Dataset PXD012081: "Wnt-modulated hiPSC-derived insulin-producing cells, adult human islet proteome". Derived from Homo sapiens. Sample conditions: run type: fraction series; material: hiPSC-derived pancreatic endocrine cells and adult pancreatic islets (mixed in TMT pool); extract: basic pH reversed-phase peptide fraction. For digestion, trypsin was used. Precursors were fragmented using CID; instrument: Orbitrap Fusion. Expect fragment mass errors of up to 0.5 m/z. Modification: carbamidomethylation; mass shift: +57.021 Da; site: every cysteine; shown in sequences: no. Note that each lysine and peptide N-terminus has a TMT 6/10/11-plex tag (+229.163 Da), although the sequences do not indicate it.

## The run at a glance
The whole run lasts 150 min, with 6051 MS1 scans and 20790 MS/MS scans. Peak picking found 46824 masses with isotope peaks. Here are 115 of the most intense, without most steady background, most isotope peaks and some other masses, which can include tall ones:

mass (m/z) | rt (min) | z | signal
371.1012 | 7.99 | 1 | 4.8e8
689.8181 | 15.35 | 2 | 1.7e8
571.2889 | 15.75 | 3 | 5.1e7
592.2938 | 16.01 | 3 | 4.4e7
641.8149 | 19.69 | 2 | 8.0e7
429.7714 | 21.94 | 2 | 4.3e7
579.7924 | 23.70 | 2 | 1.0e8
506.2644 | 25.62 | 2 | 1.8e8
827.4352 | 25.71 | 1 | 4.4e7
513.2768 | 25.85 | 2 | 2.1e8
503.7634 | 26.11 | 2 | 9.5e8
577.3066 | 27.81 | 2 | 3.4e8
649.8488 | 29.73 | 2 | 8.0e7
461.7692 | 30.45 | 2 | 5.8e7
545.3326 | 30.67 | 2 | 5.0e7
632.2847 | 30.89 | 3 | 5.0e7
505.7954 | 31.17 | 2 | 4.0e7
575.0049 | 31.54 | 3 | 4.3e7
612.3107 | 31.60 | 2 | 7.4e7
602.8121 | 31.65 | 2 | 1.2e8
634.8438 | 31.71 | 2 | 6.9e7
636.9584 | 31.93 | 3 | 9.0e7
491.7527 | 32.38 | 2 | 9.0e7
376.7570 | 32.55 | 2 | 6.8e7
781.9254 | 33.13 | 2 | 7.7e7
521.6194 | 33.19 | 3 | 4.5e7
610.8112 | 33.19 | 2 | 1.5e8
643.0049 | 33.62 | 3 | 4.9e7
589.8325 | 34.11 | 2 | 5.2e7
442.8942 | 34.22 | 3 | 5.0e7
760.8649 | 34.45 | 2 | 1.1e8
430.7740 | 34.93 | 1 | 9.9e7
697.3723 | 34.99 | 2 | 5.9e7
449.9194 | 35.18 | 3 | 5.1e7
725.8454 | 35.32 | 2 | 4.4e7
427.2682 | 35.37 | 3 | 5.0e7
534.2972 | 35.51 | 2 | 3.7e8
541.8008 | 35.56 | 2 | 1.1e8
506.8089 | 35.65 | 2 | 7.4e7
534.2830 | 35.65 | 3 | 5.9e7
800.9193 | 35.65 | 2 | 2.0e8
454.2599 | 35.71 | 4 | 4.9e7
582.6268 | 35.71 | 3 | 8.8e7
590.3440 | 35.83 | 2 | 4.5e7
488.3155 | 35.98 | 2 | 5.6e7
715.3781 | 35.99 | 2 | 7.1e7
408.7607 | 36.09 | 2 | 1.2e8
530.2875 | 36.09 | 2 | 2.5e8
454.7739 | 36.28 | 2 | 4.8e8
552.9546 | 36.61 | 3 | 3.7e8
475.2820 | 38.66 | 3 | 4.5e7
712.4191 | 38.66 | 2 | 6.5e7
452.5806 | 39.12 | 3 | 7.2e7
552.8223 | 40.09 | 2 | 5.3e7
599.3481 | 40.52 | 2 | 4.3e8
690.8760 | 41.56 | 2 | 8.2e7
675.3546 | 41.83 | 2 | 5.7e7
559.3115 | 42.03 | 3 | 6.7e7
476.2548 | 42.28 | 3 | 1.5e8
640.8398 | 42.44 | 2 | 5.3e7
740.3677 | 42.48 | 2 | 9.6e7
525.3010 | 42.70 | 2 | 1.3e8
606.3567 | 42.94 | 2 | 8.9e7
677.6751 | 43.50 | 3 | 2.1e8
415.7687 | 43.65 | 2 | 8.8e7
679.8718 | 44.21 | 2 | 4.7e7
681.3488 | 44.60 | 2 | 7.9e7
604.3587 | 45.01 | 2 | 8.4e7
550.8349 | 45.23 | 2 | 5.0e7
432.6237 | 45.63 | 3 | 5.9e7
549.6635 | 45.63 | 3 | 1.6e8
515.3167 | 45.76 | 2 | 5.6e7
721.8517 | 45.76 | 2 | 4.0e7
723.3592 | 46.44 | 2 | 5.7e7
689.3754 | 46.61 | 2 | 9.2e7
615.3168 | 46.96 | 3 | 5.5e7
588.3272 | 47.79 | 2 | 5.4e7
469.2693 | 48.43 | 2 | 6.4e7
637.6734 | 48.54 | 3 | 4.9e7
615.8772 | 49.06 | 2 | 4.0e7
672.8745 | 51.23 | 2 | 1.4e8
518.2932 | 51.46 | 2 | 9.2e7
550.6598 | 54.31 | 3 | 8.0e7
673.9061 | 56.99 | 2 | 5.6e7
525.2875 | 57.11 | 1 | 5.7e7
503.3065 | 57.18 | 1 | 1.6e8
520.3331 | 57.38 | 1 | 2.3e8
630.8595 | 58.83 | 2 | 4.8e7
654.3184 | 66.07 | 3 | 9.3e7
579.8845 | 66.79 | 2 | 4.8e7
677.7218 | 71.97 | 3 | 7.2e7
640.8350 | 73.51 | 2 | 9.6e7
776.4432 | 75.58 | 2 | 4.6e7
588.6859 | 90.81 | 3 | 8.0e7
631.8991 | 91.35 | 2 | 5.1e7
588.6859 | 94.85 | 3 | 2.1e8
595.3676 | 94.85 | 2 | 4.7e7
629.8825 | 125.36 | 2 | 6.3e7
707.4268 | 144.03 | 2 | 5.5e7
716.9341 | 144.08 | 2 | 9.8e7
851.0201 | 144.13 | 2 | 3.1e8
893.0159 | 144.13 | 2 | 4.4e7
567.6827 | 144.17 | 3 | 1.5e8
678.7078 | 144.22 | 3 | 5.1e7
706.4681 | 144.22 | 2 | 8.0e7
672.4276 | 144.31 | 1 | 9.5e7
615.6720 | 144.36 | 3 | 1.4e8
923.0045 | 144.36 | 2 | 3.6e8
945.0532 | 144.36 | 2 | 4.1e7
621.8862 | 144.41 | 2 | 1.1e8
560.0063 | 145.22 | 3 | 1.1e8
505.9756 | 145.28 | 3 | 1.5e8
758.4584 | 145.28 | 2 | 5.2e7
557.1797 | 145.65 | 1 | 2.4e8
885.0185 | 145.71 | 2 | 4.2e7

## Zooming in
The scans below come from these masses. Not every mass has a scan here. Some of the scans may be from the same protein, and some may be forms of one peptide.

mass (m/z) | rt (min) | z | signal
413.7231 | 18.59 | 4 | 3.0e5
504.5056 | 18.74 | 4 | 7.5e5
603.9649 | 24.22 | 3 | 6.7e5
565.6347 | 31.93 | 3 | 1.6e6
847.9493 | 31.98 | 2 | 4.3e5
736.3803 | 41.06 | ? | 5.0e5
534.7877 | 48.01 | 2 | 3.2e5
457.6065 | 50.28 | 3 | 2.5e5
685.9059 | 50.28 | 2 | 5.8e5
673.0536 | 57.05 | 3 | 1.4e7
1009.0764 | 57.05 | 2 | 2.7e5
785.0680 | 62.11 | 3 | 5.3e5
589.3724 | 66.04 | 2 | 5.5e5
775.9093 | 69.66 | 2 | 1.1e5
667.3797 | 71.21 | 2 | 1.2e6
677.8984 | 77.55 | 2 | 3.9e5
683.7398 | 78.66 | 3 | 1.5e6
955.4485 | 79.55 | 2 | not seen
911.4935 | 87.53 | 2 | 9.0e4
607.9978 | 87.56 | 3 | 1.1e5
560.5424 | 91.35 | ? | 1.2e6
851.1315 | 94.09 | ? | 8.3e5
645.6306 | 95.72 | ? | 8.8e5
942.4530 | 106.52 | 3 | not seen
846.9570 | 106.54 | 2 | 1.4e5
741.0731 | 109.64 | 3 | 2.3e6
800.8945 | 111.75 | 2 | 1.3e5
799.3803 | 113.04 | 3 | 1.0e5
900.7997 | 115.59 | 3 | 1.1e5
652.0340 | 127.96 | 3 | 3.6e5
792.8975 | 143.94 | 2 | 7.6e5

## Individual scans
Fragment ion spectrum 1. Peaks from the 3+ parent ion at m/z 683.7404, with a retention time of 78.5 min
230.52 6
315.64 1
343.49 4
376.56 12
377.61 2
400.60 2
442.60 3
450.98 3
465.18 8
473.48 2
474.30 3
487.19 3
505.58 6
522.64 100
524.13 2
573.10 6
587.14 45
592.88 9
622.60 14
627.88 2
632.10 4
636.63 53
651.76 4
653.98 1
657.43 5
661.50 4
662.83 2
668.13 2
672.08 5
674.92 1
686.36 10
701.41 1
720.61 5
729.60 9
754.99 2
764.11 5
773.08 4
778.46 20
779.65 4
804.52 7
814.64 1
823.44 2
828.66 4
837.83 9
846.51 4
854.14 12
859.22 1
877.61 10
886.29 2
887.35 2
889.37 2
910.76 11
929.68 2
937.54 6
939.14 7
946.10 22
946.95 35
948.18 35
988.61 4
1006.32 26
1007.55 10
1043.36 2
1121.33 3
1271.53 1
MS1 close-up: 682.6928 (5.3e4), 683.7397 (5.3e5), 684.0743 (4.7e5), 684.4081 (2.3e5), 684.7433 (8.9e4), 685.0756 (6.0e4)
Identified fragments:
m/z 376.56: y1 +K
m/z 505.58: y2 +E
m/z 778.46: y5 +VSS
m/z 877.61: y6 +V
m/z 804.52: y10 2+
m/z 854.14: y11 2+ +V
m/z 343.49: b1 +L
m/z 400.60: b3 2+ +VK
m/z 465.18: b4 2+ +E
m/z 522.64: b5 2+ +D
m/z 587.14: b6 2+ +E
m/z 636.63: b7 2+ +V
m/z 686.36: b8 2+ +V
m/z 729.60: b9 2+ +S
m/z 773.08: b10 2+ +S
m/z 837.83: b11 2+ +E
m/z 661.50: y4-H2O
m/z 988.61: y7-H2O
m/z 910.76: b4-H2O
m/z 720.61: b9-H2O 2+
m/z 764.11: b10-H2O 2+
m/z 828.66: b11-H2O 2+
m/z 377.61: y1 isotope
m/z 779.65: y5 isotope
Candidate sequences:
* LVKEDEVVSSEK	99%
Protein: Reticulon-4 (RTN4, Q9NQC3)

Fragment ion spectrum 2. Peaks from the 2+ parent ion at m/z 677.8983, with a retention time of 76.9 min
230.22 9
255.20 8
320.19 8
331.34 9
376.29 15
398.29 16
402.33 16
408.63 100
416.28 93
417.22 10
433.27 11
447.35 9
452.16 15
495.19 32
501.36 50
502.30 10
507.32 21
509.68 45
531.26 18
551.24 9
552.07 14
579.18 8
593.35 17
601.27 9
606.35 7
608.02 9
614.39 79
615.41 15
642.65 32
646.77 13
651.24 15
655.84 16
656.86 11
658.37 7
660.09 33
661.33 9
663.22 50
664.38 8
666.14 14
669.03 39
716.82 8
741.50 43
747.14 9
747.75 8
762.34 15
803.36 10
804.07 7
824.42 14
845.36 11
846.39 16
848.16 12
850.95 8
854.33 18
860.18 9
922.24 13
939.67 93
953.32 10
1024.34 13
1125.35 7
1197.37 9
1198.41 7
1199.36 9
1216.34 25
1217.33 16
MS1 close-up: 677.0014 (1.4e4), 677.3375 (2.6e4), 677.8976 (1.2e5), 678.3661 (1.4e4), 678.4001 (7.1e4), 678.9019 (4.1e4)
Identified fragments:
m/z 416.28: y4
m/z 531.26: y5 +N[Deamidated]
m/z 741.50: y7 +PI
m/z 331.34: b1 +T
m/z 402.33: b2 +A
m/z 501.36: b3 +V
m/z 614.39: b4 +I
m/z 939.67: b7 +PIN[Deamidated]
m/z 255.20: y2-NH3
m/z 398.29: y4-H2O
m/z 669.03: precursor-H2O 2+
m/z 417.22: y4 isotope
m/z 502.30: b3 isotope
m/z 615.41: b4 isotope
Candidate sequences:
* TAVIPIN[Deamidated]GSPR	99%
Protein: Retinoblastoma-associated protein (RB1, P06400)

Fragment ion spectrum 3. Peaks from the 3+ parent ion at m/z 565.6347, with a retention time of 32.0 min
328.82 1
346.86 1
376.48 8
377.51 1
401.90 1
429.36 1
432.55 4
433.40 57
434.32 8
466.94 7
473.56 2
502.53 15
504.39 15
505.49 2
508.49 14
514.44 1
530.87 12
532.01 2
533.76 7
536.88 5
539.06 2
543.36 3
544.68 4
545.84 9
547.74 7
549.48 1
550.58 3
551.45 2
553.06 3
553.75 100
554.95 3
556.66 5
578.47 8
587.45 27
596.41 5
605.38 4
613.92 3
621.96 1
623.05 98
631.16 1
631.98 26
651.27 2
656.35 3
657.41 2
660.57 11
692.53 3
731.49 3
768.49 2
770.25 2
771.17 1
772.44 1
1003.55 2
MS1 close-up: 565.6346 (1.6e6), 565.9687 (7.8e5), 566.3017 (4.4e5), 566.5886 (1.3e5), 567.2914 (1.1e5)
Identified fragments:
m/z 376.48: y1 +K
m/z 433.40: y2 +G
m/z 504.39: y3 +A
m/z 605.38: y4 +T
m/z 692.53: y5 +S
m/z 731.49: b5
m/z 466.94: b8 2+ +SGG
m/z 1003.55: b9 +A
m/z 502.53: b9 2+
m/z 545.84: b10 2+ +S
m/z 596.41: b11 2+ +T
m/z 631.98: b12 2+ +A
m/z 660.57: b13 2+ +G
m/z 536.88: b10-H2O 2+
m/z 623.05: b12-H2O 2+
m/z 587.45: y4-H2O or b11-H2O 2+
m/z 377.51: y1 isotope
m/z 434.32: y2 isotope
m/z 505.49: y3 isotope
Candidate sequences:
* GGNLCSGGASTAGK	90%
Protein: E3 ubiquitin-protein ligase UBR3 (UBR3, Q6ZT12)

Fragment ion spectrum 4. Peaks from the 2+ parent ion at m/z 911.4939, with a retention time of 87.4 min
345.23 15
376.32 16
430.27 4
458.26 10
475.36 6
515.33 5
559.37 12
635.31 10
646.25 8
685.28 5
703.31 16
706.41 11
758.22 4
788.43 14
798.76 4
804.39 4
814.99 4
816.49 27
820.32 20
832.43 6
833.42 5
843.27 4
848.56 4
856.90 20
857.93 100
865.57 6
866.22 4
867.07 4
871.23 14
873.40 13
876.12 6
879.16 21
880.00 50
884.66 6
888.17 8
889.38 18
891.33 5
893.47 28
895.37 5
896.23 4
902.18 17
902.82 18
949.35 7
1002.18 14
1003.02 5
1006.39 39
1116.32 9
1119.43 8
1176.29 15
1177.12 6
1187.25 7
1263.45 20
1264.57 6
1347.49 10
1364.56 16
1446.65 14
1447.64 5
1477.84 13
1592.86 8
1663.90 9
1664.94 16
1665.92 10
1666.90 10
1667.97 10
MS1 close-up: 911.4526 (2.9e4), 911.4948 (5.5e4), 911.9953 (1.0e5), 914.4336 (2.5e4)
Identified fragments:
m/z 376.32: y1 +K
m/z 475.36: y2 +V
m/z 635.31: y3 +C
m/z 706.41: y4 +A
m/z 820.32: y5 +N
m/z 949.35: y6 +E
m/z 1006.39: y7 +G
m/z 1119.43: y8 +L
m/z 1263.45: y10 +SG
m/z 1364.56: y11 +T
m/z 1477.84: y12 +L
m/z 345.23: b1 +D
m/z 458.26: b2 +L
m/z 559.37: b3 +T
m/z 646.25: b4 +S
m/z 703.31: b5 +G
m/z 816.49: b6 +L
m/z 873.40: b7 +G
m/z 1116.32: b9 +EN
m/z 1347.49: b11 +AC
m/z 1446.65: b12 +V
m/z 685.28: b5-H2O
m/z 430.27: a2
m/z 788.43: a6
m/z 902.18: precursor-H2O 2+
m/z 1264.57: y10 isotope
m/z 1447.64: b12 isotope
Candidate sequences:
* DLTSGLGENACVK	99%
Protein: E3 ubiquitin-protein ligase UBR3 (UBR3, Q6ZT12)

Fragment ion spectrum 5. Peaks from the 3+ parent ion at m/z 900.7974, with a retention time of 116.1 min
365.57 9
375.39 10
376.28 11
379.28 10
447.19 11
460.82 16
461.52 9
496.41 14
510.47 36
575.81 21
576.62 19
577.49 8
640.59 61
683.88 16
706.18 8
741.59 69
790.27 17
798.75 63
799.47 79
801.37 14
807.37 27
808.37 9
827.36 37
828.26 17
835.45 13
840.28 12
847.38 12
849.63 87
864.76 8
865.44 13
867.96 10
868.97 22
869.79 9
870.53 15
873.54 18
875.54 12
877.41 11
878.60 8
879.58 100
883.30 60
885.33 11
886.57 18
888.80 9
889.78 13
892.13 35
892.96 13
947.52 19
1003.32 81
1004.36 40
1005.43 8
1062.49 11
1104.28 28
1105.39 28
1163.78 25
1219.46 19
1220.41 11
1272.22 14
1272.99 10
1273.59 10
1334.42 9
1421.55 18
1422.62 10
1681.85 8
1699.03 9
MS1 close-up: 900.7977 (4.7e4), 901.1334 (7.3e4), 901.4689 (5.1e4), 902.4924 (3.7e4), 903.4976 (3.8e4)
Identified fragments:
m/z 375.39: y3 +LSR
m/z 706.18: y6 +ESD
m/z 807.37: y7 +T
m/z 1003.32: y9 +PV
m/z 1104.28: y10 +T
m/z 1219.46: y11 +D
m/z 1334.42: y12 +D
m/z 1421.55: y13 +S
m/z 379.28: b3 2+ +KGI
m/z 460.82: b4 2+ +Y
m/z 510.47: b5 2+ +V
m/z 575.81: b6 2+ +M
m/z 640.59: b7 2+ +E
m/z 683.88: b8 2+ +S
m/z 741.59: b9 2+ +D
m/z 798.75: b10 2+ +D
m/z 849.63: b11 2+ +T
m/z 947.52: b13 2+ +PV
m/z 1062.49: b15 2+ +TE
m/z 1163.78: b17 2+ +SD
m/z 808.37: y7 isotope
m/z 1004.36: y9 isotope
m/z 1220.41: y11 isotope
m/z 1422.62: y13 isotope
Candidate sequences:
* KGIYVMESDDTPVTESDLSR	99%
Protein: Calmodulin-regulated spectrin-associated protein 1 (CAMSAP1, Q5T5Y3)

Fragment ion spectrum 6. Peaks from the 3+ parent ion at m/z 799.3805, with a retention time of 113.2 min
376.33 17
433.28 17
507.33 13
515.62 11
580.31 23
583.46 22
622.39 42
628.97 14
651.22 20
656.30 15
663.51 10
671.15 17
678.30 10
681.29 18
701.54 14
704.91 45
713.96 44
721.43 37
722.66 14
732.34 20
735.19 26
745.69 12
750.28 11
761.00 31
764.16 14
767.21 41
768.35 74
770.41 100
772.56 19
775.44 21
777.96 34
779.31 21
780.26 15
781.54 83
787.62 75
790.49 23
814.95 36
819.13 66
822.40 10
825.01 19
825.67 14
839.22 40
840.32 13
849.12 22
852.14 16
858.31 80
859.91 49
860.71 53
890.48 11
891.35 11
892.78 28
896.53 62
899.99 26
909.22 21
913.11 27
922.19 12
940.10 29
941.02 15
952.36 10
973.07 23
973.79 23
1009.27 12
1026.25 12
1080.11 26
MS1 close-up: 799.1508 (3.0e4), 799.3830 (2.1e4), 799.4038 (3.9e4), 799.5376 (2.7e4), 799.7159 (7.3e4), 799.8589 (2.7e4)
Identified fragments:
m/z 433.28: y4
m/z 580.31: y5 +F
m/z 681.29: y6 +T
m/z 768.35: y7 +S
m/z 839.22: y8 +A
m/z 952.36: y9 +L
m/z 859.91: y16 2+
m/z 678.30: b4
m/z 779.31: b12 2+
m/z 814.95: b13 2+ +A
m/z 858.31: b14 2+ +S
m/z 909.22: b15 2+ +T
m/z 1026.25: b17 2+ +FS
m/z 822.40: y8-NH3
m/z 775.44: b5-H2O
m/z 713.96: b11-H2O 2+
m/z 770.41: b12-H2O 2+
m/z 840.32: y8 isotope
Candidate sequences:
* TALYDESCSSTLASTFSNGR	99%
Protein: Neuroendocrine convertase 2 (PCSK2, P16519)

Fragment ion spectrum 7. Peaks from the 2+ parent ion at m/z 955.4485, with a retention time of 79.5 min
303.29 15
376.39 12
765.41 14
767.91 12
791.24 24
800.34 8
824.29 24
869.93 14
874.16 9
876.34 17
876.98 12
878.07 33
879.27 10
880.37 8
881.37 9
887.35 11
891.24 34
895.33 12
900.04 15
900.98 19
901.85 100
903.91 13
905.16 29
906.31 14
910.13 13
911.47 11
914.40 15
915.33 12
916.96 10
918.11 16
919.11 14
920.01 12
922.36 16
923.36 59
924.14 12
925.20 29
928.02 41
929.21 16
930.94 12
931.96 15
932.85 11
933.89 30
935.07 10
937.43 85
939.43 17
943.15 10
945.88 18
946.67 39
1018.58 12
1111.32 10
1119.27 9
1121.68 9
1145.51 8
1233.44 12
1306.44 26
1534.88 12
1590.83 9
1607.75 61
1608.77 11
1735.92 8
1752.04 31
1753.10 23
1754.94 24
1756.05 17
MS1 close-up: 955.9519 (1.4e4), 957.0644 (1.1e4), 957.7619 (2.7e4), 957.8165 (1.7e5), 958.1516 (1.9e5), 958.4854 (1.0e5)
Identified fragments:
m/z 303.29: y2 +QR
m/z 1119.27: y8
m/z 1233.44: y9 +N
m/z 791.24: b5
m/z 1018.58: b7 +LN
m/z 1306.44: b9 +CQ
m/z 1607.75: b11 +WD
m/z 874.16: y6-H2O
m/z 887.35: b6-NH3
m/z 946.67: precursor-H2O 2+
m/z 1608.77: b11 isotope
Candidate sequences:
* SCSLNLNCQWDQR	90%
Protein: Attractin-like protein 1 (ATRNL1, Q5VV63)

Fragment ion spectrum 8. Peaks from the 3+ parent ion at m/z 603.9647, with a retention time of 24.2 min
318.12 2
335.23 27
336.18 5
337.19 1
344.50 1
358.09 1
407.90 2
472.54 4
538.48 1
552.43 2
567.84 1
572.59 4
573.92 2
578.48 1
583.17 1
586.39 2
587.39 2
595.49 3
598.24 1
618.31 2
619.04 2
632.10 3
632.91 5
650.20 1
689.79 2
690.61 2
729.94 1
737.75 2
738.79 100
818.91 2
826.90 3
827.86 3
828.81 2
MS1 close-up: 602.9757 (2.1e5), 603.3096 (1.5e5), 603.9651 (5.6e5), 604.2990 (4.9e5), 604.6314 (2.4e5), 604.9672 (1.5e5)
Identified fragments:
m/z 335.23: y2 +CR
m/z 472.54: b5 2+
m/z 552.43: b6 2+ +C
m/z 738.79: b9 2+ +CPN[Deamidated]
Candidate sequences:
* KGAVECCPN[Deamidated]CR	95%
Protein: DnaJ homolog subfamily A member 1 (DNAJA1, P31689)

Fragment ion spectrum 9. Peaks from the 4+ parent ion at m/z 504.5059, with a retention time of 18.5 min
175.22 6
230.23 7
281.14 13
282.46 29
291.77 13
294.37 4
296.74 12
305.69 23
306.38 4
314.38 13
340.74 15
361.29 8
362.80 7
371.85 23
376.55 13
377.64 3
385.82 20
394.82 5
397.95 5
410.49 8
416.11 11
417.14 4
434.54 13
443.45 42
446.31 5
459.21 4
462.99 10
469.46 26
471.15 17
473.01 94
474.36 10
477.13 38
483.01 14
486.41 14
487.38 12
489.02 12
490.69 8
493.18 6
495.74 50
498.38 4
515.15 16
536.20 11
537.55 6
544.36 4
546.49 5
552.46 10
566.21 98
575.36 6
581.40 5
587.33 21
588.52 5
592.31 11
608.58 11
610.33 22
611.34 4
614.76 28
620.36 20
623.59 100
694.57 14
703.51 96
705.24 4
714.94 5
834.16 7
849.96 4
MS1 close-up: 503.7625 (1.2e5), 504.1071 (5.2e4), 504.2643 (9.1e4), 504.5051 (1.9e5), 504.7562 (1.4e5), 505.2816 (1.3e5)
Identified fragments:
m/z 175.22: y1 +R
m/z 361.29: y3 +SV
m/z 587.33: y5 +PE
m/z 537.55: y7 2+ +EK
m/z 566.21: y8 2+ +G
m/z 623.59: y9 2+ +D
m/z 416.11: y9 3+
m/z 703.51: y10 2+ +C
m/z 469.46: y10 3+
m/z 515.15: y11 3+ +H
m/z 610.33: b4
m/z 305.69: b4 2+
m/z 385.82: b5 2+ +C
m/z 443.45: b6 2+ +D
m/z 536.20: b8 2+ +GE
m/z 714.94: b9 2+ +K
m/z 477.13: b9 3+
m/z 552.46: b11 3+ +PE
m/z 592.31: b4-H2O
m/z 473.01: y6 2+ or b3
m/z 588.52: y5 isotope
m/z 611.34: b4 isotope
Candidate sequences:
* AGDHCDGEKPESVR	99%
Protein: A disintegrin and metalloproteinase with thrombospondin motifs 3 (ADAMTS3, O15072)

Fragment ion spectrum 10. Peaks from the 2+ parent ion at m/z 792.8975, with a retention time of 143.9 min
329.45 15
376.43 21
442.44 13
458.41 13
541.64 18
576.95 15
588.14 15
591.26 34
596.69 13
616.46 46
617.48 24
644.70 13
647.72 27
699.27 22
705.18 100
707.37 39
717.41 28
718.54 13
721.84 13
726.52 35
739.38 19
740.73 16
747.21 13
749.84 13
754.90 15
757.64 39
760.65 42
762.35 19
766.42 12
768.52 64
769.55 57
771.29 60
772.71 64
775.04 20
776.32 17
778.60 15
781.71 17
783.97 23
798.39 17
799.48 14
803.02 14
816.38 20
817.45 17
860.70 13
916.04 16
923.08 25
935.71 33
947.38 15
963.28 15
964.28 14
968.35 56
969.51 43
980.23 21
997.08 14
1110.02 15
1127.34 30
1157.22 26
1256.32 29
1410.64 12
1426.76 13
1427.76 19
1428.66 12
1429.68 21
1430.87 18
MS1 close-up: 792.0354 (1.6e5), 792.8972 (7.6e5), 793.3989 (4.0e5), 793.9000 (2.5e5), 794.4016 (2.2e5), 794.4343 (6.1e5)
Identified fragments:
m/z 1157.22: y10
m/z 1256.32: y11 +V
m/z 588.14: b3 +VVC
m/z 776.32: b5 +GM
m/z 980.23: b7 +FG
m/z 1127.34: b8 +F
m/z 783.97: precursor-H2O 2+
Candidate sequences:
* VVCGMFGFPGER	90%
Protein: Lysyl oxidase homolog 2 (LOXL2, Q9Y4K0)

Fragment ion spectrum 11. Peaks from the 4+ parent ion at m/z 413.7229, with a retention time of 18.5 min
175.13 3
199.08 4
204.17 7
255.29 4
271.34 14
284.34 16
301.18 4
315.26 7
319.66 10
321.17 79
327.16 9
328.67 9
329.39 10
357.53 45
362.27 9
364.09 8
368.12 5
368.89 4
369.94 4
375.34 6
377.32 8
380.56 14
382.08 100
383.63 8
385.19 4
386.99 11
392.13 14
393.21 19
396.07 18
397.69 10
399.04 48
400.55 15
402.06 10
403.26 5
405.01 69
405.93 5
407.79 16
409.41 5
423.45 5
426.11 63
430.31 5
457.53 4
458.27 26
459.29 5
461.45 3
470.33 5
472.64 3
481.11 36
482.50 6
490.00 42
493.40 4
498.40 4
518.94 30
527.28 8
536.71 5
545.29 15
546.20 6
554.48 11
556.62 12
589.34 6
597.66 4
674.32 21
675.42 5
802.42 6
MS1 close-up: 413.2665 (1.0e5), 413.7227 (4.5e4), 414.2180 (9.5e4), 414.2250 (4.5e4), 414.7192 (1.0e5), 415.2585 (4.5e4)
Identified fragments:
m/z 175.13: y1 +R
m/z 385.19: y3 +LP
m/z 271.34: y4 2+ +R
m/z 357.53: y6 2+ +GD
m/z 426.11: y7 2+ +H
m/z 284.34: y7 3+
m/z 490.00: y8 2+ +Q
m/z 327.16: y8 3+
m/z 554.48: y9 2+ +E
m/z 399.04: y10 3+ +S
m/z 458.27: b2 +VE
m/z 545.29: b3 +S
m/z 674.32: b4 +E
m/z 802.42: b5 +Q
m/z 470.33: b6 2+ +H
m/z 556.62: b8 2+ +GD
m/z 527.28: b3-H2O
m/z 301.18: a1
m/z 430.31: a2
m/z 459.29: b2 isotope
m/z 546.20: b3 isotope
m/z 675.42: b4 isotope
Candidate sequences:
* VESEQHGDRLPR	99%
Protein: DnaJ homolog subfamily C member 13 (DNAJC13, O75165)

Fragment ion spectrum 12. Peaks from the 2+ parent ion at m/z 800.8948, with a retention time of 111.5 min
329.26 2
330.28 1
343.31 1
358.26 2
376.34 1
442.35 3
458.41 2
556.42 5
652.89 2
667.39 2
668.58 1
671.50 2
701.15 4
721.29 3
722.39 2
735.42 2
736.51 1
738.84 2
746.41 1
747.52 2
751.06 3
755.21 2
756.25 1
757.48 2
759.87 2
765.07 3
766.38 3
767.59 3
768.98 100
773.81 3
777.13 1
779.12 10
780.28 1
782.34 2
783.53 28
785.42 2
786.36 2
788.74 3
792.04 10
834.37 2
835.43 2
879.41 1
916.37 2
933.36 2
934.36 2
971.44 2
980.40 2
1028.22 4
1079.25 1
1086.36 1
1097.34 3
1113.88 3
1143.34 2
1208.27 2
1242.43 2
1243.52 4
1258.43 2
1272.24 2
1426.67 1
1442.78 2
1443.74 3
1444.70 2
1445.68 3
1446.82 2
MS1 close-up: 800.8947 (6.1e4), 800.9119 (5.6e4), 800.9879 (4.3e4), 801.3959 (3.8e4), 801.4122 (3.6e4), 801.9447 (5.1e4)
Identified fragments:
m/z 792.04: precursor-H2O 2+
Candidate sequences:
* VVCGM[Oxidation]FGFPGER	90%
Protein: Lysyl oxidase homolog 2 (LOXL2, Q9Y4K0)

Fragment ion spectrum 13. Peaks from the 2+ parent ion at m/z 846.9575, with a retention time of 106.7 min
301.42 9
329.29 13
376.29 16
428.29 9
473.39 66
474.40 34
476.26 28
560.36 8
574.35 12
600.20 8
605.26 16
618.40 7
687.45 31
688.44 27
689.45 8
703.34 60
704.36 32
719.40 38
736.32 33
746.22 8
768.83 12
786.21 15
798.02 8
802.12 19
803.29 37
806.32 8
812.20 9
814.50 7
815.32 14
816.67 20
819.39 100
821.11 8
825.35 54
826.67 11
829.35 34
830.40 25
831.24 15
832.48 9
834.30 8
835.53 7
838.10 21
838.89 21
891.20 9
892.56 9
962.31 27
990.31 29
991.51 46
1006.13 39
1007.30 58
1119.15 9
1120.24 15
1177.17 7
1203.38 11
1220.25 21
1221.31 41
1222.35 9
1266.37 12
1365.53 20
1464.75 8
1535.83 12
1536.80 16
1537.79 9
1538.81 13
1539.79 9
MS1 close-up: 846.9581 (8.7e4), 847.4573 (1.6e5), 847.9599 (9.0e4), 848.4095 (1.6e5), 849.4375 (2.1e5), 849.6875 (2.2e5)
Identified fragments:
m/z 376.29: y1 +K
m/z 473.39: y2 +P
m/z 574.35: y3 +T
m/z 687.45: y4 +L
m/z 990.31: y7 +GMD
m/z 329.29: b1 +V
m/z 428.29: b2 +V
m/z 703.34: b4 +CD
m/z 891.20: b6 +GM
m/z 1006.13: b7 +D
m/z 1220.25: b9 +LT
m/z 560.36: a3
m/z 838.10: precursor-H2O 2+
m/z 704.36: b4 isotope
Candidate sequences:
* VVCDGMDLTPK	99%
Protein: Diacylglycerol kinase zeta (DGKZ, Q13574)

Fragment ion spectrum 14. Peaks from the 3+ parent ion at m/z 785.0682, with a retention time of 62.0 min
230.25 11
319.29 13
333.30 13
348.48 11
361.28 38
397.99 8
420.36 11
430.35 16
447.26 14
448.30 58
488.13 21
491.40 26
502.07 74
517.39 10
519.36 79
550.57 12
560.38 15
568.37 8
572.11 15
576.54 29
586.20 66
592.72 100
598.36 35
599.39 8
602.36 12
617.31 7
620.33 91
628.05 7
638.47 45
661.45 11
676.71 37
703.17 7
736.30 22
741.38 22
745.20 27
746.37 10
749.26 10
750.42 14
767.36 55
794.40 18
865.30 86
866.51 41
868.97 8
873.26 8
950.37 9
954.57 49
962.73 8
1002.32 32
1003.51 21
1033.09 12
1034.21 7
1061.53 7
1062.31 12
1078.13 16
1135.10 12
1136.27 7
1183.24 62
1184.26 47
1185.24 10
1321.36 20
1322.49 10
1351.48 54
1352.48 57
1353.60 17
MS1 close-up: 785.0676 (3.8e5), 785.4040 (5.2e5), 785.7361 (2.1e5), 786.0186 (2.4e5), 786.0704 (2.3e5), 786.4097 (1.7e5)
Identified fragments:
m/z 617.31: y4
m/z 1183.24: y10
m/z 592.72: y10 2+
m/z 628.05: y11 2+ +A
m/z 1351.48: y12 +P
m/z 676.71: y12 2+
m/z 745.20: y13 2+ +H
m/z 962.73: y18 2+
m/z 598.36: b4
m/z 794.40: b6 +PV
m/z 865.30: b7 +A
m/z 1002.32: b8 +H
m/z 502.07: b8 2+
m/z 868.97: b16 2+
m/z 586.20: b10 2+ or y16 3+
m/z 599.39: b4 isotope
m/z 1003.51: b8 isotope
m/z 1184.26: y10 isotope
m/z 1352.48: y12 isotope
Candidate sequences:
* EAPAPVAHPAPGGPEEQWQR	90%
Protein: Zinc finger protein 512B (ZNF512B, Q96KM6)

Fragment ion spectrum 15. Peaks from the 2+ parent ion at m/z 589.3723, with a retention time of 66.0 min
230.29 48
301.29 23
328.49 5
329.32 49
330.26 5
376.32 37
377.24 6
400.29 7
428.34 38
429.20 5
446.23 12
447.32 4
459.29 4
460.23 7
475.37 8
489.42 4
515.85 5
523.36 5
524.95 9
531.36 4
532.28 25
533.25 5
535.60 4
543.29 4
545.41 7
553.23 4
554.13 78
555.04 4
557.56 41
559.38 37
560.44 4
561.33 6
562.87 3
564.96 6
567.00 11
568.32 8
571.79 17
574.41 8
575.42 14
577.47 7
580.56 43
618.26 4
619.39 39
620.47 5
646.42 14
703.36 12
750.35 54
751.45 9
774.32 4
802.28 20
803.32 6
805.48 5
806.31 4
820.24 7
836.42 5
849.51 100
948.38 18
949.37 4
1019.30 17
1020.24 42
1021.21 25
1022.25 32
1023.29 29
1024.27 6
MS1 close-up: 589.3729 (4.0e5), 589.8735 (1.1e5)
Identified fragments:
m/z 376.32: y1 +K
m/z 475.37: y2 +V
m/z 532.28: y3 +G
m/z 619.39: y4 +S
m/z 750.35: y5 +M
m/z 849.51: y6 +V
m/z 329.32: b1 +V
m/z 428.34: b2 +V
m/z 559.38: b3 +M
m/z 646.42: b4 +S
m/z 703.36: b5 +G
m/z 301.29: a1
m/z 400.29: a2
m/z 531.36: a3
m/z 580.56: precursor-H2O 2+
m/z 377.24: y1 isotope
m/z 429.20: b2 isotope
m/z 533.25: y3 isotope
m/z 560.44: b3 isotope
m/z 620.47: y4 isotope
m/z 751.45: y5 isotope
Candidate sequences:
* VVMSGVK	99%
Protein: Lysyl oxidase homolog 2 (LOXL2, Q9Y4K0)

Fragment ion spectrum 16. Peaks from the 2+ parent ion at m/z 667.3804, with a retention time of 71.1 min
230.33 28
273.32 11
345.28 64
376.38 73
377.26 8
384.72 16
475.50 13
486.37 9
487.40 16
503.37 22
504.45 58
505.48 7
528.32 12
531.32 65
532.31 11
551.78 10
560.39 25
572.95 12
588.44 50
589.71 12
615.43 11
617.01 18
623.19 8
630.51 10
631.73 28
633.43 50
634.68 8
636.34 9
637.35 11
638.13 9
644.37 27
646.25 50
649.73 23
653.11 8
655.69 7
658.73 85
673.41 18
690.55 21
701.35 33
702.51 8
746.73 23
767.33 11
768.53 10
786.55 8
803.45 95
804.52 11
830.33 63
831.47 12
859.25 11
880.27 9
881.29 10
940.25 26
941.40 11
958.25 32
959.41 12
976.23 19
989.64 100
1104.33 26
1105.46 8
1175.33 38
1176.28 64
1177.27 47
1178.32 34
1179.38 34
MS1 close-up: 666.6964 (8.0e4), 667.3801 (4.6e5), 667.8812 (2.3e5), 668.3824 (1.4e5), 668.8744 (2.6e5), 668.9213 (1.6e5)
Identified fragments:
m/z 376.38: y1 +K
m/z 504.45: y2 +Q
m/z 633.43: y3 +E
m/z 746.73: y4 +I
m/z 803.45: y5 +G
m/z 989.64: y6 +W
m/z 345.28: b1 +D
m/z 531.32: b2 +W
m/z 588.44: b3 +G
m/z 701.35: b4 +I
m/z 830.33: b5 +E
m/z 487.40: y2-NH3
m/z 615.43: y3-H2O
m/z 786.55: y5-NH3
m/z 503.37: a2
m/z 560.39: a3
m/z 486.37: y2-H2O or y6-H2O 2+
m/z 658.73: precursor-H2O 2+
m/z 377.26: y1 isotope
m/z 505.48: y2 isotope
m/z 532.31: b2 isotope
m/z 702.51: b4 isotope
m/z 804.52: y5 isotope
m/z 831.47: b5 isotope
Candidate sequences:
* DWGIEQK	99%
Protein: Transmembrane protein 181 (TMEM181, Q9P2C4)

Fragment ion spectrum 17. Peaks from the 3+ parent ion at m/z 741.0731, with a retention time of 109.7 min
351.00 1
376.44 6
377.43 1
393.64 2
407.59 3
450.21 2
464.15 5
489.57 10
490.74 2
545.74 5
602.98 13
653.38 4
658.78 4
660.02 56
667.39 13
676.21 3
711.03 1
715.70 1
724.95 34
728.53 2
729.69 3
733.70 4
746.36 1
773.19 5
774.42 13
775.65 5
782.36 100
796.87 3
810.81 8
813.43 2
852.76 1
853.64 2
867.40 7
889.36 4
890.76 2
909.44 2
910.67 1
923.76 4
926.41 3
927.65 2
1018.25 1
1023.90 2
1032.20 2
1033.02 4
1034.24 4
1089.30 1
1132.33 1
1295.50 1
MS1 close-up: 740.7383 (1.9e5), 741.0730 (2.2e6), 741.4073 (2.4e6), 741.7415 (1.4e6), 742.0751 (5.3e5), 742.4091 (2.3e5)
Identified fragments:
m/z 376.44: y1 +K
m/z 489.57: y2 +I
m/z 813.43: b5
m/z 926.41: b6 +I
m/z 602.98: b8 2+ +YN[Deamidated]
m/z 667.39: b9 2+ +E
m/z 724.95: b10 2+ +D
m/z 782.36: b11 2+ +N
m/z 810.81: b12 2+ +G
m/z 923.76: b14 2+ +II
m/z 377.43: y1 isotope
m/z 490.74: y2 isotope
Candidate sequences:
* RGPCIIYN[Deamidated]EDNGIIK	75%
* RGPCIIYNEDN[Deamidated]GIIK	20%
The fragments leave the site open.
Protein: Large ribosomal subunit protein uL4 (RPL4, P36578)

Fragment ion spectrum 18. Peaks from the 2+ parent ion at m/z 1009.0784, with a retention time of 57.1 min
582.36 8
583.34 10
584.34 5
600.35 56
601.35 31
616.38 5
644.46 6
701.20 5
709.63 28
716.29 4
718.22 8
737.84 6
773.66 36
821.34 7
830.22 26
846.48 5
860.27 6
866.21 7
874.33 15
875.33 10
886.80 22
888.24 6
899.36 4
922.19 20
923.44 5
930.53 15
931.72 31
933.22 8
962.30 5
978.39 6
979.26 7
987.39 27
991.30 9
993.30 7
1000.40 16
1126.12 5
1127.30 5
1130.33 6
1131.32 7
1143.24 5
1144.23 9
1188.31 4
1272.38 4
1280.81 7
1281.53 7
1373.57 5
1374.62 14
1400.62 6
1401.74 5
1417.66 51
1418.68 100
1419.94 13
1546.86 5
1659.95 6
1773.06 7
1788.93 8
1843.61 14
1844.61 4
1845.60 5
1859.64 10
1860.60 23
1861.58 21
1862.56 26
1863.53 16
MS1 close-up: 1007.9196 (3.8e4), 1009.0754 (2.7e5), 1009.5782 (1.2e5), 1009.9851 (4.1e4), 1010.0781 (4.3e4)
Identified fragments:
m/z 600.35: y5
m/z 1272.38: y11
m/z 1373.57: y12 +T
m/z 644.46: b2 +GK
m/z 874.33: b4 +TE
m/z 1417.66: b9
m/z 709.63: b9 2+
m/z 773.66: b10 2+ +Q
m/z 830.22: b11 2+ +L
m/z 922.19: b13 2+ +LA
m/z 582.36: y5-H2O
m/z 583.34: y5-NH3
m/z 1400.62: b9-NH3
m/z 616.38: a2
m/z 846.48: a4
m/z 584.34: y5-NH3 isotope
m/z 875.33: b4 isotope
m/z 1401.74: b9-NH3 isotope
Candidate sequences:
* GKTEQQTADQLLAR	99%
Protein: Laminin subunit gamma-1 (LAMC1, P11047)

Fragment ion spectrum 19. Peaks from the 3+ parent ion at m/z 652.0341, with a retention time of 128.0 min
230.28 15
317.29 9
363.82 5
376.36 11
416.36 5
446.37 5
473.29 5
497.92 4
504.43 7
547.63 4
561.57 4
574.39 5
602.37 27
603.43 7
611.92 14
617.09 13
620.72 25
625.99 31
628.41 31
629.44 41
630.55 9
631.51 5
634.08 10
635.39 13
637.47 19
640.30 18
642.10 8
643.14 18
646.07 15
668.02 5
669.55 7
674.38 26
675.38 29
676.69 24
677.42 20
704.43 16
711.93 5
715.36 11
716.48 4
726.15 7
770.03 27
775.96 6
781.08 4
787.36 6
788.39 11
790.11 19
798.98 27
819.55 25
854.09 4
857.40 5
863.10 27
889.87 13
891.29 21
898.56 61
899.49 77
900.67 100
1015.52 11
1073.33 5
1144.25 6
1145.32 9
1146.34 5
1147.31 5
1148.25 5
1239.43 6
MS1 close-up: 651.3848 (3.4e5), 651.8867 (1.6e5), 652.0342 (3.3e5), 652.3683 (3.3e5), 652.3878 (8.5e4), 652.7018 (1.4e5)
Identified fragments:
m/z 376.36: y1 +K
m/z 504.43: y2 +Q
m/z 704.43: y4 +SL
m/z 620.72: y9 2+
m/z 676.69: y10 2+ +L
m/z 770.03: y12 2+ +GE
m/z 819.55: y13 2+ +V
m/z 317.29: b1 +S
m/z 416.36: b2 +V
m/z 473.29: b3 +G
m/z 602.37: b4 +E
m/z 715.36: b5 +L
m/z 899.49: b7 +PS
m/z 625.99: b10 2+ +TVE[Cation:Na]
m/z 669.55: b11 2+ +S
m/z 726.15: b12 2+ +L
m/z 790.11: b13 2+ +Q
m/z 668.02: y10-H2O 2+
m/z 781.08: b13-H2O 2+
m/z 574.39: a4
m/z 646.07: precursor-H2O 3+
m/z 603.43: b4 isotope
m/z 716.48: b5 isotope
Candidate sequences:
* SVGELPSTVESLQK with a sodium ion in place of a proton (+21.982 Da); the site is not settled	90%
Protein: Cytoskeleton-associated protein 4 (CKAP4, Q07065)

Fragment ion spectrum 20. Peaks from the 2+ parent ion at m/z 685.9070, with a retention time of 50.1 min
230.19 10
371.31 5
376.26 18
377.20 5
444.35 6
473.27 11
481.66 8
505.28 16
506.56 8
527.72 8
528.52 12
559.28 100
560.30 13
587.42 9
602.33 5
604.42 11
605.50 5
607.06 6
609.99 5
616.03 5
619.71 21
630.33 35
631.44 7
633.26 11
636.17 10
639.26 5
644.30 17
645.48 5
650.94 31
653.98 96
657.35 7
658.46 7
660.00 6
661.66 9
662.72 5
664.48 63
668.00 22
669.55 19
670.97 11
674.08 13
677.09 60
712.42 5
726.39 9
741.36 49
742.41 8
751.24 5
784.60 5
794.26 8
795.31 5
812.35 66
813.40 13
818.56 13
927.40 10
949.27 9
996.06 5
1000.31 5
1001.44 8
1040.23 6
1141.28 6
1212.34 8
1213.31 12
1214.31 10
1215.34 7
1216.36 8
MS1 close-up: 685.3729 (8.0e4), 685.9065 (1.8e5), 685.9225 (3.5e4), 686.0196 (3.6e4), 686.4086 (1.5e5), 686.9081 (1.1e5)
Identified fragments:
m/z 376.26: y1 +K
m/z 587.42: y3 +PN
m/z 644.30: y4 +G
m/z 741.36: y5 +P
m/z 371.31: y5 2+
m/z 812.35: y6 +A
m/z 927.40: y7 +D
m/z 444.35: b2 +TL
m/z 559.28: b3 +D
m/z 630.33: b4 +A
m/z 473.27: y2-NH3
m/z 602.33: a4
m/z 677.09: precursor-H2O 2+
m/z 377.20: y1 isotope
m/z 560.30: b3 isotope
m/z 631.44: b4 isotope
m/z 645.48: y4 isotope
m/z 742.41: y5 isotope
m/z 813.40: y6 isotope
Candidate sequences:
* TLDAPGPNK	99%
Protein: Cullin-9 (CUL9, Q8IWT3)

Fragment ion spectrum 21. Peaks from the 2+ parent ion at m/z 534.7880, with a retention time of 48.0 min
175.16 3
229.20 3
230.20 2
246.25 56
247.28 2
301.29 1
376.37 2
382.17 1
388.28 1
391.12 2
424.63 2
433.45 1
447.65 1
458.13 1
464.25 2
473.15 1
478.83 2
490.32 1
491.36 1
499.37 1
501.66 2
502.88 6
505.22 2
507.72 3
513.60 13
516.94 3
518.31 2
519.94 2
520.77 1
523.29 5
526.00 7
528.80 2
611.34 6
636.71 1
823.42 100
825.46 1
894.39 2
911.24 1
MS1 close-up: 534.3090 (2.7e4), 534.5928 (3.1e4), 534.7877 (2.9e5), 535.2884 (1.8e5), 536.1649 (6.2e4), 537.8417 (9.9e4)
Identified fragments:
m/z 175.16: y1 +R
m/z 246.25: y2 +A
m/z 464.25: b2 +AY
m/z 611.34: b3 +F
m/z 823.42: b5 +PD
m/z 894.39: b6 +A
m/z 229.20: y2-NH3
m/z 526.00: precursor-H2O 2+
Candidate sequences:
* AYFPDAR	90%
Protein: FAD-dependent oxidoreductase domain-containing protein 2 (FOXRED2, Q8IWF2)

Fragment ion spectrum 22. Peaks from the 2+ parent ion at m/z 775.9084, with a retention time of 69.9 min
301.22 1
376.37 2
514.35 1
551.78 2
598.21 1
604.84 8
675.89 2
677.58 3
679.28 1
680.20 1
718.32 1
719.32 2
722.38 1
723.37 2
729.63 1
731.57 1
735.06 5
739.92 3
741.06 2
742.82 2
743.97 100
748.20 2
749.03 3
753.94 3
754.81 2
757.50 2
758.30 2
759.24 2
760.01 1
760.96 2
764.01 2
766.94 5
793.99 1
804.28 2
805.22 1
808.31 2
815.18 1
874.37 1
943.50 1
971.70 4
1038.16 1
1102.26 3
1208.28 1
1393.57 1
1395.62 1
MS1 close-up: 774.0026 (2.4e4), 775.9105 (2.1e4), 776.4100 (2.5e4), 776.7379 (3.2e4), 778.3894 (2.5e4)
Identified fragments:
m/z 677.58: b4
m/z 971.70: b6 +MY
m/z 766.94: precursor-H2O 2+
Candidate sequences:
* AVNYMYM[Oxidation]GK	90%
Protein: Prostaglandin reductase 3 (PTGR3, Q8N4Q0)

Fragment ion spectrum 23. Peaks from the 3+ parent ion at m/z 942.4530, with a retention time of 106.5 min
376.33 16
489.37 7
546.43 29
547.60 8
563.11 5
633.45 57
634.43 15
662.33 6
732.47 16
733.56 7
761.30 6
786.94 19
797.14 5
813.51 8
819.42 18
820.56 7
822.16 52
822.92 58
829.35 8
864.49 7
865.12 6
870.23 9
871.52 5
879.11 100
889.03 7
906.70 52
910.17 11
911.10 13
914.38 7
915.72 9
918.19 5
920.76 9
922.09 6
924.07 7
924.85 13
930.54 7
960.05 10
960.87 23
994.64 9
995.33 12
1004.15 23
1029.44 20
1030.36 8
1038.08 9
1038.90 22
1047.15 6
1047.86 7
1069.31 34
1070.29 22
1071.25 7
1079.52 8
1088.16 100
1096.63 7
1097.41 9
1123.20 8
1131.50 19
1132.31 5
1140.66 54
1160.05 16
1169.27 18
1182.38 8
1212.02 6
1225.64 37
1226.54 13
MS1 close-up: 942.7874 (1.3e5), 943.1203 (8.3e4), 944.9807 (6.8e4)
Identified fragments:
m/z 376.33: y1 +K
m/z 489.37: y2 +L
m/z 546.43: y3 +G
m/z 633.45: y4 +S
m/z 732.47: y5 +V
m/z 819.42: y6 +S
m/z 906.70: y7 +S
m/z 786.94: b11 2+
m/z 822.16: b12 2+ +A
m/z 879.11: b13 2+ +I
m/z 960.87: b14 2+ +Y
m/z 1004.15: b15 2+ +S
m/z 1097.41: b17 2+ +SV
m/z 1140.66: b18 2+ +S
m/z 1169.27: b19 2+ +G
m/z 1225.64: b20 2+ +L
m/z 813.51: b12-H2O 2+
m/z 1088.16: b17-H2O 2+
m/z 1131.50: b18-H2O 2+
m/z 1160.05: b19-H2O 2+
m/z 547.60: y3 isotope
m/z 634.43: y4 isotope
m/z 733.56: y5 isotope
m/z 820.56: y6 isotope
Candidate sequences:
* GHVNCPNDCCEAIYSSVSGLK	99%
Protein: Zinc finger protein 512B (ZNF512B, Q96KM6)

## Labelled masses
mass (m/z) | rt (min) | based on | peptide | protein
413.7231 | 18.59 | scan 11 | VESEQHGDRLPR | DNAJC13
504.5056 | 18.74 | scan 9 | AGDHCDGEKPESVR | ADAMTS3
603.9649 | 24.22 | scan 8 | KGAVECCPN[Deamidated]CR | DNAJA1
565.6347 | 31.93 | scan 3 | GGNLCSGGASTAGK | UBR3
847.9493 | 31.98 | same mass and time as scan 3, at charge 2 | GGNLCSGGASTAGK | UBR3
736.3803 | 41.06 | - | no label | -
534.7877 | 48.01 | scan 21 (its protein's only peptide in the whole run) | AYFPDAR | FOXRED2 (rests on one peptide)
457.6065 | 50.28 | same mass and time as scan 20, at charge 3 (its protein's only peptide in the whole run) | TLDAPGPNK | CUL9 (rests on one peptide)
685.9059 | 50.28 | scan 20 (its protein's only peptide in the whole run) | TLDAPGPNK | CUL9 (rests on one peptide)
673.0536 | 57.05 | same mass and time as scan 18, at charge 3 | GKTEQQTADQLLAR | LAMC1
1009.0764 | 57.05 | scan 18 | GKTEQQTADQLLAR | LAMC1
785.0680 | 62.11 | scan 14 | EAPAPVAHPAPGGPEEQWQR | ZNF512B
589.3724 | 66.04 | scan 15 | VVMSGVK | LOXL2
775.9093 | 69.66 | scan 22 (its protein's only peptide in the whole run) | AVNYMYM[Oxidation]GK | PTGR3 (rests on one peptide)
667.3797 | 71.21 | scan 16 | DWGIEQK | TMEM181
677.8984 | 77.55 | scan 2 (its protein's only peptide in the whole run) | TAVIPIN[Deamidated]GSPR | RB1 (rests on one peptide)
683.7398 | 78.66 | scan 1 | LVKEDEVVSSEK | RTN4
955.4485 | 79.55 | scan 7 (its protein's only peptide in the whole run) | SCSLNLNCQWDQR | ATRNL1 (rests on one peptide)
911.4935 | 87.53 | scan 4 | DLTSGLGENACVK | UBR3
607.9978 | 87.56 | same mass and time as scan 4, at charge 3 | DLTSGLGENACVK | UBR3
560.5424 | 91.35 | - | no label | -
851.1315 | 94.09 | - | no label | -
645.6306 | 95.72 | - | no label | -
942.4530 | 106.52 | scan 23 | GHVNCPNDCCEAIYSSVSGLK | ZNF512B
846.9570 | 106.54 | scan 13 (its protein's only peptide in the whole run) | VVCDGMDLTPK | DGKZ (rests on one peptide)
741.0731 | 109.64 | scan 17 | RGPCIIYN[Deamidated]EDNGIIK (site uncertain) | RPL4
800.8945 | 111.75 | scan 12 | VVCGM[Oxidation]FGFPGER | LOXL2
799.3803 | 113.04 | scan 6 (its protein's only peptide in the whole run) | TALYDESCSSTLASTFSNGR | PCSK2 (rests on one peptide)
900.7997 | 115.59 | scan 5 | KGIYVMESDDTPVTESDLSR | CAMSAP1
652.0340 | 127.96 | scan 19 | SVGELPSTVESLQK with a sodium ion in place of a proton (+21.982 Da) (unlocalised) | CKAP4
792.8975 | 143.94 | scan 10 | VVCGMFGFPGER | LOXL2

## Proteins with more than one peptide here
- Scans 3 and 4: 2 peptides of E3 ubiquitin-protein ligase UBR3 (UBR3, Q6ZT12). These scans cover residues 278-290 and 1467-1480 of its 1888 residues.
- Scans 10, 12 and 15: 2 peptides of Lysyl oxidase homolog 2 (LOXL2, Q9Y4K0). These scans cover residues 229-240 and 504-510 of its 774 residues.
- Scans 14 and 23: 2 peptides of Zinc finger protein 512B (ZNF512B, Q96KM6). These scans cover residues 483-502 and 748-768 of its 892 residues.